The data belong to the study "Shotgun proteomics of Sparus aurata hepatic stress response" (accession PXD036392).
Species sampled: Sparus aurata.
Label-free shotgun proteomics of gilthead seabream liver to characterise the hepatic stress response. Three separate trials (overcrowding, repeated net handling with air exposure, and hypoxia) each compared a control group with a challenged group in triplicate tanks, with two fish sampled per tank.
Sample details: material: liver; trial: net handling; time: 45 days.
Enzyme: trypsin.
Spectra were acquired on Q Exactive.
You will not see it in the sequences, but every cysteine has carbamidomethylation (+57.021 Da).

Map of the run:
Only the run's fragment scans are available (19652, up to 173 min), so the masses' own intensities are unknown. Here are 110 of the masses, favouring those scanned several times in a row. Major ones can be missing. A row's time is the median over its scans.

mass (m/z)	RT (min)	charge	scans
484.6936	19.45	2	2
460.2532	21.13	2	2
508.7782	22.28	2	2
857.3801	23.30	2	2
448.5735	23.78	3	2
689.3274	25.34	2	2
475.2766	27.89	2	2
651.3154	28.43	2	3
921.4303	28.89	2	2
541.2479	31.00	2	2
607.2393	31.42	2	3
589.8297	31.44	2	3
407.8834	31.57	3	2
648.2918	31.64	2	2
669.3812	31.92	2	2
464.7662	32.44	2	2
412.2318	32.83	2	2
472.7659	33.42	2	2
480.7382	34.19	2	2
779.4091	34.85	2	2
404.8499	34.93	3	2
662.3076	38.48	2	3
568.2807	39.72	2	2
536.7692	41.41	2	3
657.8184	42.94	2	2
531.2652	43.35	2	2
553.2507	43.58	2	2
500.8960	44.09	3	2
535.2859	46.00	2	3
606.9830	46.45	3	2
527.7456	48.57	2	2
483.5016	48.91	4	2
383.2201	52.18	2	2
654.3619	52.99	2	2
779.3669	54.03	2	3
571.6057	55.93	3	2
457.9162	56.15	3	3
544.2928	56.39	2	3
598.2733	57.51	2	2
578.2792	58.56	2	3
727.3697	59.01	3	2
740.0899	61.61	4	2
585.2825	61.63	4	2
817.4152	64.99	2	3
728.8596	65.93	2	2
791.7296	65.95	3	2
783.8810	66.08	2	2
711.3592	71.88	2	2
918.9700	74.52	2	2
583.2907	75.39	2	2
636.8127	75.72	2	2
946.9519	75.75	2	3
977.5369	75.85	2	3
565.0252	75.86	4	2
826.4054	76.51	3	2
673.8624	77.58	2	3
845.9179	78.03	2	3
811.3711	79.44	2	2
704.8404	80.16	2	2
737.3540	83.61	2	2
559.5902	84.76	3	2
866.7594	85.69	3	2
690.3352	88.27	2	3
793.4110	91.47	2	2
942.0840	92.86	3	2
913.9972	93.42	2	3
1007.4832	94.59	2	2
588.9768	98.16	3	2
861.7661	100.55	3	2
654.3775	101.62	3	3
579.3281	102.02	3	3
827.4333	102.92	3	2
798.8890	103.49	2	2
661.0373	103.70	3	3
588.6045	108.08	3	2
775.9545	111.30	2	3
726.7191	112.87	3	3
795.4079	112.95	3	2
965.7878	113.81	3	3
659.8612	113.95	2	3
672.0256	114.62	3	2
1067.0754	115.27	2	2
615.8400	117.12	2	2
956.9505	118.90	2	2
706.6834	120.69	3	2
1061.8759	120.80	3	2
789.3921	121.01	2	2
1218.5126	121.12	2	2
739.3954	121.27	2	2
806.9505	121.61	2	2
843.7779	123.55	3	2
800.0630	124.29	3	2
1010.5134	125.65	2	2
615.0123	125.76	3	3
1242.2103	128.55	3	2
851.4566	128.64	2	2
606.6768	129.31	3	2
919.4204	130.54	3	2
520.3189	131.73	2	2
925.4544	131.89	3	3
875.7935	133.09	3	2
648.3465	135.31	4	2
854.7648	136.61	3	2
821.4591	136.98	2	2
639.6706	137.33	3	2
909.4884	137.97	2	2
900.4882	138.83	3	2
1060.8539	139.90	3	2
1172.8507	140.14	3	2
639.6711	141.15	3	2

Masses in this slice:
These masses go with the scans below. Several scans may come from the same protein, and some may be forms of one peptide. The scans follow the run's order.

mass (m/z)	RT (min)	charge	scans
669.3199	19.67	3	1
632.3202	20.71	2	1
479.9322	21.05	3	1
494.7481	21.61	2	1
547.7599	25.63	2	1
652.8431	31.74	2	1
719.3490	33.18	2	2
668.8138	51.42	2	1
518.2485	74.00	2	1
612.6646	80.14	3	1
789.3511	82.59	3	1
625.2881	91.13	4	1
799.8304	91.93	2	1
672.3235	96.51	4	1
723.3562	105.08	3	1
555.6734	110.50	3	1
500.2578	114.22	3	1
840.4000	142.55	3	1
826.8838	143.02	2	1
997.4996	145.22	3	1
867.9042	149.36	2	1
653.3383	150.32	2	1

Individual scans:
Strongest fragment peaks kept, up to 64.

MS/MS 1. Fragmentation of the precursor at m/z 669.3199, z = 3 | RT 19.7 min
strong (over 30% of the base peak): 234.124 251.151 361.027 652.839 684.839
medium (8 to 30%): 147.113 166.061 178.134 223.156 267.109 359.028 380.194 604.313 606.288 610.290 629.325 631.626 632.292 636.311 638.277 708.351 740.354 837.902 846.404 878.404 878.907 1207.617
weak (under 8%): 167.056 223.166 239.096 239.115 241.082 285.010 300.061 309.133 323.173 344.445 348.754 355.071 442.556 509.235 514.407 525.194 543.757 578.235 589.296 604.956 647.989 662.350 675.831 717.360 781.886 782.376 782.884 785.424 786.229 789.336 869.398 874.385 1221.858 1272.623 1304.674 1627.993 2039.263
Annotated peaks:
ion	m/z
y1+ +K	147.11
y7+	629.33
y8+ +R	785.42
y12++	636.31
y13++ +P	684.84
y16++ +EEE	878.40
y17+++ +H	631.63
b2+ +LH	251.15
b3+ +E	380.19
b4+ +E	509.24
b5+ +E	638.28
y12-CH4SO+	1207.62
y12-CH4SO++	604.31
y13-CH4SO+	1304.67
y13-CH4SO++	652.84
y13-H2O++	675.83
y14-H2O++	740.35
y16-CH4SO++	846.40
y16-H2O++	869.40
a2+	223.16
prec-CH4SO+++	647.99
internal PPQ	323.17
internal HEEE	525.19
y16++ 13C	878.91
First choice: LHEEEPPQNM[+15.9949]RPGAAGEK (prob. 0.90)

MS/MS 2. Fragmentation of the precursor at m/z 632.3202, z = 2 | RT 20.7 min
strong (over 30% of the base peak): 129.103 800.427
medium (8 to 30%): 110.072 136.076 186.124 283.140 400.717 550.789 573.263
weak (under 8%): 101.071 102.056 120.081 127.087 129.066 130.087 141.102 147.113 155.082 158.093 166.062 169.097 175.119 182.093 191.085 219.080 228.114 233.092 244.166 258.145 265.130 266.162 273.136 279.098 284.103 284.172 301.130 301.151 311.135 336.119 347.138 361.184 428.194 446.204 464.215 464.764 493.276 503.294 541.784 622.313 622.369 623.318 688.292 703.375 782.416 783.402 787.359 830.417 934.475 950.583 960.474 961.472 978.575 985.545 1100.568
Annotated peaks:
ion	m/z
y1+ +R	175.12
y4+ +TNL	503.29
y6+ +AE	703.38
y7+ +P	800.43
y7++	400.72
y8++ +K	464.76
y9+ +G	985.55
y9++	493.28
y10+ +N[+0.9840]	1100.57
y10++	550.79
b2+ +YN[+0.9840]	279.10
b3+ +G	336.12
b4+ +K	464.22
y1-NH3+	158.09
y7-H2O+	782.42
y7-NH3+	783.40
y10-H2O++	541.78
b4-H2O+	446.20
prec-H2O++	623.32
internal PA-CO	141.10
internal PA	169.10
internal GK	186.12
internal N[+0.9840]GK	301.15
immonium E	102.06
immonium Y	136.08
First choice: YN[+0.9840]GKPAETNLR (prob. 0.99)

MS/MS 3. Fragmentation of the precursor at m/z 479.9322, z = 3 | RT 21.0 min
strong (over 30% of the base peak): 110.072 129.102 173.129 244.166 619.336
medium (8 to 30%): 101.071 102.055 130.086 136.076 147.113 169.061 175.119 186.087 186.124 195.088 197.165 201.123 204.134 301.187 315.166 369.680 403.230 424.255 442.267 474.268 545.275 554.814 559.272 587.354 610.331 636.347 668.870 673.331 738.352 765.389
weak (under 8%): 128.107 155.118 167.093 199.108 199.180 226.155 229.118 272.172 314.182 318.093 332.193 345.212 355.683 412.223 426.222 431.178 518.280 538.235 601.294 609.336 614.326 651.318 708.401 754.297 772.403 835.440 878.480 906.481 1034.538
Annotated peaks:
ion	m/z
y1+ +K	147.11
y2+ +G	204.13
y3+ +Q	332.19
y4+ +A	403.23
y5+ +A	474.27
y6+ +L	587.35
y10++	554.81
y11++ +E	619.34
y12++ +V	668.87
b2+ +TV	201.12
b5+ +EDR	601.29
b6+ +H	738.35
b6++	369.68
b7++ +I	426.22
b9++ +LA	518.28
y1-H2O+	129.10
y1-NH3+	130.09
y2-H2O+	186.12
y3-H2O+	314.18
y3-NH3+	315.17
y11-H2O++	610.33
a2+	173.13
internal QG	186.09
internal VE	229.12
internal EDRH	538.24
immonium Q	101.07
immonium E	102.06
immonium H	110.07
First choice: TVEDRHILAAQGK (prob. 0.99)
Probable co-eluting peptide: KIDSDLEGHPTPK (3+), giving y2+ 244.17, y3+ 345.21, y4+ 442.27, b5+ 559.27, y6+ 636.35, y7+ 765.39

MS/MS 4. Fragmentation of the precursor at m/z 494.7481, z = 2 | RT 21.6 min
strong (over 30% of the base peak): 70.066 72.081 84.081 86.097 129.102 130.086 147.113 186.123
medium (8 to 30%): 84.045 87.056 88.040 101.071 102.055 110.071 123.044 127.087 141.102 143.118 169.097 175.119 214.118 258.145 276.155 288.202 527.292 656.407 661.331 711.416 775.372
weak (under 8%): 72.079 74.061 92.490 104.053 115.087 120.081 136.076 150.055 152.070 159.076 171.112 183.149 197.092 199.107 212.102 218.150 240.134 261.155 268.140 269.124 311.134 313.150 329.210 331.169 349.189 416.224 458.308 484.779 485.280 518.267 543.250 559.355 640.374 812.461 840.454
Annotated peaks:
ion	m/z
y1+ +K	147.11
y2+ +A	218.15
y3+ +M	349.19
y6+ +PSQ	661.33
y6++	331.17
y7+ +N	775.37
b2+ +NV	214.12
y1-H2O+	129.10
y1-NH3+	130.09
b2-NH3+	197.09
b3-NH3+	311.13
a1+	87.06
a2+	186.12
internal NP	212.10
internal PSQ	313.15
immonium P	70.07
immonium V	72.08
immonium Q-NH3	84.05
immonium K-NH3	84.08
immonium Q	101.07
immonium M	104.05
First choice: NVNPSQMAK (prob. 0.99)
Probable co-eluting peptide: QREEVGKPTAVIR (3+), giving y1+ 175.12, y2+ 288.20, y4+ 458.31, b4+ 543.25, y5+ 559.36, y6+ 656.41

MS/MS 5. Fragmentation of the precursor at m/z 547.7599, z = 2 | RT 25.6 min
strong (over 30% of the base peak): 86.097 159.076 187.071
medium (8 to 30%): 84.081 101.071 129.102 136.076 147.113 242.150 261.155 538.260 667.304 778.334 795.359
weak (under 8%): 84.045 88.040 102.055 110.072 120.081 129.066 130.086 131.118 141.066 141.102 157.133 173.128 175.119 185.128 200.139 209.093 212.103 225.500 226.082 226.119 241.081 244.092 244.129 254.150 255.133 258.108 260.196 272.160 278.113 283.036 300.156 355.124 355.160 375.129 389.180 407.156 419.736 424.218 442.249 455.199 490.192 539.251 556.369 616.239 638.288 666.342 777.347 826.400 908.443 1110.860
Annotated peaks:
ion	m/z
y1+ +K	147.11
y2+ +N	261.16
y3+ +Y	424.22
y4+ +N	538.26
y5+ +E	667.30
y6+ +Q	795.36
y7+ +L	908.44
b2+ +DA	187.07
b3+ +L	300.16
y1-H2O+	129.10
y1-NH3+	130.09
y2-NH3+	244.13
y6-H2O+	777.35
y6-NH3+	778.33
y6-H2O++	389.18
a1+	88.04
a2+	159.08
a3+	272.16
prec-NH3++	539.25
internal AL-CO	157.13
internal AL	185.13
internal EN-H2O	226.08
internal LQ	242.15
internal EN	244.09
internal QE	258.11
internal NY	278.11
internal ENY	407.16
immonium E-H2O	84.05
immonium K-NH3	84.08
immonium L/I	86.10
immonium Q	101.07
immonium E	102.06
immonium Y	136.08
First choice: DALQENYNK (prob. 0.99)

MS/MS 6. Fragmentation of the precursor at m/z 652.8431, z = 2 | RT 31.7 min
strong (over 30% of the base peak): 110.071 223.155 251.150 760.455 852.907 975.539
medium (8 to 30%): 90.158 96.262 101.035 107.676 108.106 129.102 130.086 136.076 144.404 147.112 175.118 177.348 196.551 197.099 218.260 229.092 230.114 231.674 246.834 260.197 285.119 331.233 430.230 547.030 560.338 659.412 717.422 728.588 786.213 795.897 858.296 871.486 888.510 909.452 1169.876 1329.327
Annotated peaks:
ion	m/z
y1+ +K	147.11
y2+ +L	260.20
y3+ +A	331.23
y5+ +TQ	560.34
y6+ +V	659.41
y7+ +T	760.46
y8+ +Q	888.51
y9+ +S	975.54
b3+ +GGN	229.09
y1-H2O+	129.10
y1-NH3+	130.09
y8-NH3+	871.49
internal QTVT	430.23
First choice: GGNTSQTVTQALK (prob. 0.99)

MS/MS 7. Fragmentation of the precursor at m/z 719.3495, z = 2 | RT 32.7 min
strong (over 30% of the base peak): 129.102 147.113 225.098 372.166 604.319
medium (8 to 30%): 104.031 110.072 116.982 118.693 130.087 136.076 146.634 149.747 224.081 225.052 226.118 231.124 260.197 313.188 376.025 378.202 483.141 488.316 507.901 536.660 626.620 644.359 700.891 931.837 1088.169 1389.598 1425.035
Annotated peaks: nothing assigned
First choice: none found

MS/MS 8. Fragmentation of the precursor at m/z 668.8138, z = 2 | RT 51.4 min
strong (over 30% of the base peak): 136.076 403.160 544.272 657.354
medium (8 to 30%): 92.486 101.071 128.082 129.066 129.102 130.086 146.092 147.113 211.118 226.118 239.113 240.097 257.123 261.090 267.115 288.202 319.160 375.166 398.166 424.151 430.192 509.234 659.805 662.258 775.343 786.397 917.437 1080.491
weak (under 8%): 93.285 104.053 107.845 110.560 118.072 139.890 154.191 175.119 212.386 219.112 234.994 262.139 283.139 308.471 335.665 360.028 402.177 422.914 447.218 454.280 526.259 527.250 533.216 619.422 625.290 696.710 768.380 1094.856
Annotated peaks:
ion	m/z
y1+ +K	147.11
y2+ +D	262.14
y3+ +G	319.16
y4+ +Q	447.22
y5+ +P	544.27
y6+ +L	657.35
y7+ +E	786.40
y8+ +M	917.44
y9+ +Y	1080.49
b2+ +QQ	257.12
y1-H2O+	129.10
y1-NH3+	130.09
y4-NH3+	430.19
y5-H2O+	526.26
y7-H2O+	768.38
b2-H2O+	239.11
b2-NH3+	240.10
b3-H2O+	402.18
b3-NH3+	403.16
b4-H2O+	533.22
b5-H2O+	662.26
b6-H2O+	775.34
a1+	101.07
prec-H2O++	659.81
internal PQ	226.12
internal ME	261.09
internal PQG	283.14
internal PQGD	398.17
internal YME	424.15
immonium M	104.05
immonium Y	136.08
First choice: QQYMELPQGDK (prob. 0.99)

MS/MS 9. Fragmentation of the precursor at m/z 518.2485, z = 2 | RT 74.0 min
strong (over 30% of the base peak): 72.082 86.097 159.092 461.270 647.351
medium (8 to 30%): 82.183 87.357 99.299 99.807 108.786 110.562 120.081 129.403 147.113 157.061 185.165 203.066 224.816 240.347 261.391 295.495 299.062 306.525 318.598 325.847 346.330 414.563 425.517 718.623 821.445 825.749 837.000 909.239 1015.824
Annotated peaks:
ion	m/z
y1+ +K	147.11
y5+	461.27
y6+ +W	647.35
b2+ +SD	203.07
immonium V	72.08
immonium W	159.09
First choice: SDWWGGTVK (prob. 0.98)

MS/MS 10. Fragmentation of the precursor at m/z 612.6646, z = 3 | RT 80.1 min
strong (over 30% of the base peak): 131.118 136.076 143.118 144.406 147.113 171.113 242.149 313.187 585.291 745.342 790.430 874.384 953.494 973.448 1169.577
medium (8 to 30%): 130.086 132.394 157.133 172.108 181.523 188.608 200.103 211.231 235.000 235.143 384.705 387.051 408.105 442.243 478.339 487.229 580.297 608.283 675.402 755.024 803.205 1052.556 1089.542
Annotated peaks:
ion	m/z
y5+	608.28
y6+ +H	745.34
y7+ +E	874.38
y8+ +V	973.45
y8++	487.23
y10+ +PV	1169.58
y10++	585.29
b2+ +LQ	242.15
internal QAL	313.19
First choice: LQQALLPVVEHSVCSR (prob. 0.90)

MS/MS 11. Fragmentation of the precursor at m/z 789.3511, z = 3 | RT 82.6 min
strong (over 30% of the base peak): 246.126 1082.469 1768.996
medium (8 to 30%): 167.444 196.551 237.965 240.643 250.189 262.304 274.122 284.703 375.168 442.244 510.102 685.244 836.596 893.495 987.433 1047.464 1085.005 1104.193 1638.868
Annotated peaks:
ion	m/z
y8+	1082.47
b2+ +CL	274.12
b3+ +T	375.17
y17-H2O++	987.43
a2+	246.13
First choice: CLTQSGMAGSYKPFCLETCR (prob. 0.60)

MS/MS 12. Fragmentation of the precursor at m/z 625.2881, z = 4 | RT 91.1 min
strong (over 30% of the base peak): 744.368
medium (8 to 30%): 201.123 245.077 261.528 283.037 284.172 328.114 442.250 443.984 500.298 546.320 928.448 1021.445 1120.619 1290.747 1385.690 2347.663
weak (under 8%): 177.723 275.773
Annotated peaks:
ion	m/z
y2+ +HK	284.17
y7+	928.45
b4+	500.30
b6+ +ED	744.37
internal ED	245.08
internal PDD	328.11
First choice: RFPVEDIPDDEQECANWLHK (prob. 0.60)

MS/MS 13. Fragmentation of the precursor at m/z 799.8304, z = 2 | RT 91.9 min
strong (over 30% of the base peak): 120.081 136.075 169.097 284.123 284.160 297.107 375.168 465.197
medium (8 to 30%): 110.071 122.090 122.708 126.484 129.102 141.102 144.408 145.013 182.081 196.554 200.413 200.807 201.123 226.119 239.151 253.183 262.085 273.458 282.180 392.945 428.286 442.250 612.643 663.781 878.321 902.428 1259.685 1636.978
Annotated peaks:
ion	m/z
y1+ +Y	182.08
y2+ +D	297.11
y4+ +PA	465.20
b2+ +TC	262.09
b3+ +L	375.17
internal PAD	284.12
immonium Y	136.08
First choice: TCLLSEEGDEPADY (prob. 0.90)

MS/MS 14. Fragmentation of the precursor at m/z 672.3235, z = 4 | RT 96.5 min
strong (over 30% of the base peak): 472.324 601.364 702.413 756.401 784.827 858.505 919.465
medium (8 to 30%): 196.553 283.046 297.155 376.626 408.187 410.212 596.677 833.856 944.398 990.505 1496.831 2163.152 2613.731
Annotated peaks:
ion	m/z
y4+	472.32
y5+ +E	601.36
y6+ +T	702.41
y8+ +GV	858.51
b13++	784.83
First choice: GYFEDRRPSANCDPYGVTEALIR (prob. 0.60)

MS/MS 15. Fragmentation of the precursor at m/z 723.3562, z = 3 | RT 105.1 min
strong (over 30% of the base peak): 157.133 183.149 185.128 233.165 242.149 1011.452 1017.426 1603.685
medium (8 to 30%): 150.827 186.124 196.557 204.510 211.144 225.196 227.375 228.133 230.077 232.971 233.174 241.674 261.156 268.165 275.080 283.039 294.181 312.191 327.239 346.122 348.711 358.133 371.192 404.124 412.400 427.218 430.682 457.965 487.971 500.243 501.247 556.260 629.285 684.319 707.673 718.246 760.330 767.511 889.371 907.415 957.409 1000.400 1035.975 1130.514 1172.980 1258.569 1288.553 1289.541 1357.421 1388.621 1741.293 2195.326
Annotated peaks:
ion	m/z
y4+	500.24
y5+ +E	629.29
y6+ +M	760.33
y7+ +E	889.37
y8+ +Q	1017.43
y9+ +I	1130.51
y10+ +Q	1258.57
y13+ +TDE	1603.69
y15++ +PI	907.42
b2+ +AL	185.13
b3+ +G	242.15
y8-NH3+	1000.40
a2+	157.13
internal GLP	268.17
internal PIT-H2O	294.18
internal PIT	312.19
internal TDE	346.12
internal EQI	371.19
internal PITD	427.22
internal PITDE	556.26
internal PITDEQ	684.32
First choice: ALGLPITDEQIQEMESHEK (prob. 0.99)

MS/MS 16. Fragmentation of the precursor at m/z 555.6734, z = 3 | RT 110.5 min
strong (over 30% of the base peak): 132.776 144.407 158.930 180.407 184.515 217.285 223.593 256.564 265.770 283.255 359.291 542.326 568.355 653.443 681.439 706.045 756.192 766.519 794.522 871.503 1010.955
Annotated peaks:
ion	m/z
y5+	542.33
b5+	568.36
b6+ +L	681.44
b7+ +L	794.52
a6+	653.44
First choice: LRLQGLLLTDAPNKL (prob. 0.90)

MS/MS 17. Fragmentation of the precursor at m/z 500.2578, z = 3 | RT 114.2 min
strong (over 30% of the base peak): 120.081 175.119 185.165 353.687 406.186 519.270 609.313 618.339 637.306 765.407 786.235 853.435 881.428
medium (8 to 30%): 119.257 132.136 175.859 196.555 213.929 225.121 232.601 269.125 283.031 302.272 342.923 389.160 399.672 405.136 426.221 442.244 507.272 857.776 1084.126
Annotated peaks:
ion	m/z
y1+ +R	175.12
y3+ +CA	406.19
y4+ +I	519.27
y5+ +V	618.34
y6+ +F	765.41
b5+	637.31
b7+ +PF	881.43
y3-NH3+	389.16
b2-NH3+	269.13
a5+	609.31
a7+	853.44
immonium F	120.08
First choice: ERFGFPFVICAR (prob. 0.99)

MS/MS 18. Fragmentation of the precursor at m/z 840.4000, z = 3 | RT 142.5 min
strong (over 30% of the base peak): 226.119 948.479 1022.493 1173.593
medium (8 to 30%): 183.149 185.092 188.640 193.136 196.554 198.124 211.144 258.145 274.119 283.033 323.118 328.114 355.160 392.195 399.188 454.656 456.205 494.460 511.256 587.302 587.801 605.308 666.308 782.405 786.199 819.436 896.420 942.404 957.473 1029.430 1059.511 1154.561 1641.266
Annotated peaks:
ion	m/z
y3+ +MNK	392.20
y5+ +NV	605.31
y7+ +TL	819.44
y8+ +E	948.48
y10+ +PQ	1173.59
y10++	587.30
y9-NH3+	1059.51
b10-H2O+	942.40
b11-H2O+	1029.43
internal PQE	355.16
internal PQET	456.21
y10++ 13C	587.80
First choice: GTGGMNDVDISWIPQETLNVMNK (prob. 0.60)

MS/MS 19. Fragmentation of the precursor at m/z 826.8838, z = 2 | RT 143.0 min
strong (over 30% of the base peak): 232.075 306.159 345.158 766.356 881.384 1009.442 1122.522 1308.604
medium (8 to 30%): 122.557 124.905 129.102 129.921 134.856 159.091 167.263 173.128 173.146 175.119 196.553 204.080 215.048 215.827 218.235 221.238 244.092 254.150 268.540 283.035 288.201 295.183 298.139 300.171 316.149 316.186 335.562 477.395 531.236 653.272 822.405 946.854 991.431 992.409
Annotated peaks:
ion	m/z
y1+ +R	175.12
y2+ +M	306.16
y5+ +TMD	653.27
y6+ +L	766.36
y7+ +D	881.38
y8+ +Q	1009.44
y9+ +L	1122.52
y10+ +W	1308.60
b2+ +AC	232.08
b3+ +L	345.16
b4+ +W	531.24
y8-H2O+	991.43
y8-NH3+	992.41
a2+	204.08
internal QD	244.09
internal LW	300.17
immonium W	159.09
First choice: ACLWLQDLTMDMR (prob. 0.99)

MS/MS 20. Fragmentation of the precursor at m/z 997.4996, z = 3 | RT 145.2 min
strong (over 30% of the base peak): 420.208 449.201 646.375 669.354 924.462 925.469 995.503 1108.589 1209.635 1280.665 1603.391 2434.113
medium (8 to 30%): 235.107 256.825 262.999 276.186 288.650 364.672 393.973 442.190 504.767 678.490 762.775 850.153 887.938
Annotated peaks:
ion	m/z
y4+	420.21
y6+ +LL	646.38
y8+ +YD	924.46
y9+ +A	995.50
y10+ +I	1108.59
y11+ +T	1209.64
y12+ +A	1280.67
b2+ +FS	235.11
b4+ +VD	449.20
internal PTNE	442.19
First choice: FSVDIKPTNEVSEYTATIAYDLLSEGK (prob. 0.90)

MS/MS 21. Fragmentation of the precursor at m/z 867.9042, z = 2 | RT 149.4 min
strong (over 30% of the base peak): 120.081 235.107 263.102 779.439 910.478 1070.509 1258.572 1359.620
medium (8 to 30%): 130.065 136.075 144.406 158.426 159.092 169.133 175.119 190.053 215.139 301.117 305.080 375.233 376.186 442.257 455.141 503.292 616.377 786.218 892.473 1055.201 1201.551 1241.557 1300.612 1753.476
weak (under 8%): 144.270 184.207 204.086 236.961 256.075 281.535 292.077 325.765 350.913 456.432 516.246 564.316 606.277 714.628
Annotated peaks:
ion	m/z
y1+ +R	175.12
y3+ +SL	375.23
y4+ +Q	503.29
y5+ +L	616.38
y6+ +Y	779.44
y7+ +M	910.48
y8+ +C	1070.51
y9+ +M	1201.55
y10+ +G	1258.57
y11+ +T	1359.62
b2+ +DF	263.10
b3+ +L	376.19
y7-H2O+	892.47
b5-H2O+	516.25
a2+	235.11
internal LT	215.14
internal MC	292.08
internal CMY	455.14
immonium F	120.08
immonium Y	136.08
First choice: DFLTGMCMYLQSLR (prob. 0.99)

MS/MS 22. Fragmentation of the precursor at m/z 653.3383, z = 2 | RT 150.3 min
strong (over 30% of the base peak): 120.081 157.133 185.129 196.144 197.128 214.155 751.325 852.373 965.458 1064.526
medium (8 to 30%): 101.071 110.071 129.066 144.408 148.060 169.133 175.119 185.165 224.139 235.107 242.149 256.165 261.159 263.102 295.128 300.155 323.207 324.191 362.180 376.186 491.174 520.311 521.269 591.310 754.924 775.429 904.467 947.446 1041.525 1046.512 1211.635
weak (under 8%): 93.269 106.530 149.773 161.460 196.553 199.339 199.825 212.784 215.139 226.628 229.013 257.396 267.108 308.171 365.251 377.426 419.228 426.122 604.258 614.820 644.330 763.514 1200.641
Annotated peaks: nothing assigned
First choice: no peptide assigned
Some peaks fit a peptide that may have been co-isolated: ALDFLAIAVHELASISER (3+), giving y1+ 175.12, b2+ 185.13, b3+ 300.16, y5+ 591.31, y7+ 775.43, y8+ 904.47, y11+ 1211.64

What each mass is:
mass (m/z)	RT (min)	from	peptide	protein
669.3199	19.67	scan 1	LHEEEPPQNM[+15.9949]RPGAAGEK	EIF2A
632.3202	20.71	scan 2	YN[+0.9840]GKPAETNLR	GLUL
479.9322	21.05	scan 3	TVEDRHILAAQGK	GATM
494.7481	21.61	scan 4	NVNPSQMAK	SRP54
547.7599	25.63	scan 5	DALQENYNK	AGPAT3
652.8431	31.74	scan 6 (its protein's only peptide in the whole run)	GGNTSQTVTQALK	RPF2 (rests on one peptide)
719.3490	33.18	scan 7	unassigned	-
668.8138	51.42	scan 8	QQYMELPQGDK	GLUL
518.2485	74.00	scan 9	SDWWGGTVK	Proproteinase E-like (A0A671WFH4)
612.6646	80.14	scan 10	LQQALLPVVEHSVCSR	Proproteinase E-like (A0A671WFH4)
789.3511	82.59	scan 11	CLTQSGMAGSYKPFCLETCR (uncertain)	sri, if the peptide is right
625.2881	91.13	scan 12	RFPVEDIPDDEQECANWLHK (uncertain)	AGPAT3, if the peptide is right
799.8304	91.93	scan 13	TCLLSEEGDEPADY	GLUL
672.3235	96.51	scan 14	GYFEDRRPSANCDPYGVTEALIR (uncertain)	GLUL, if the peptide is right
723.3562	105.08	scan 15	ALGLPITDEQIQEMESHEK	ADSL
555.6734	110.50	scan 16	LRLQGLLLTDAPNKL	urad
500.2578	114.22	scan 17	ERFGFPFVICAR	urad
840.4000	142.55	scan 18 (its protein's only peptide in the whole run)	GTGGMNDVDISWIPQETLNVMNK (uncertain)	Translocon-associated protein subunit alpha (A0A671U6G3), if the peptide is right (rests on one peptide)
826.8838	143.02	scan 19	ACLWLQDLTMDMR	ADSL
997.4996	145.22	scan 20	FSVDIKPTNEVSEYTATIAYDLLSEGK	pum2
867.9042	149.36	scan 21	DFLTGMCMYLQSLR	GMPPB
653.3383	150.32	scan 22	unassigned	-

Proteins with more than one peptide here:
- Scans 2, 8 and 13: 3 peptides of Glutamine synthetase (GLUL, A0A671Z0C8). These scans cover residues 15-25, 104-114 and 358-371 of its 371 residues. Scan 14 may belong here too.
- Scans 9 and 10: 2 peptides of Proproteinase E-like (LOC115590847, A0A671WFH4). These scans cover residues 175-199 of its 273 residues.
- Scans 15 and 19: 2 peptides of Adenylosuccinate lyase (ADSL, A0A671WJR6). These scans cover residues 72-90 and 192-204 of its 504 residues.
- Scans 16 and 17: 2 peptides of 2-oxo-4-hydroxy-4-carboxy-5-ureidoimidazoline decarboxylase (urad, A0A671TX04). These scans cover residues 113-124 and 160-174 of its 174 residues.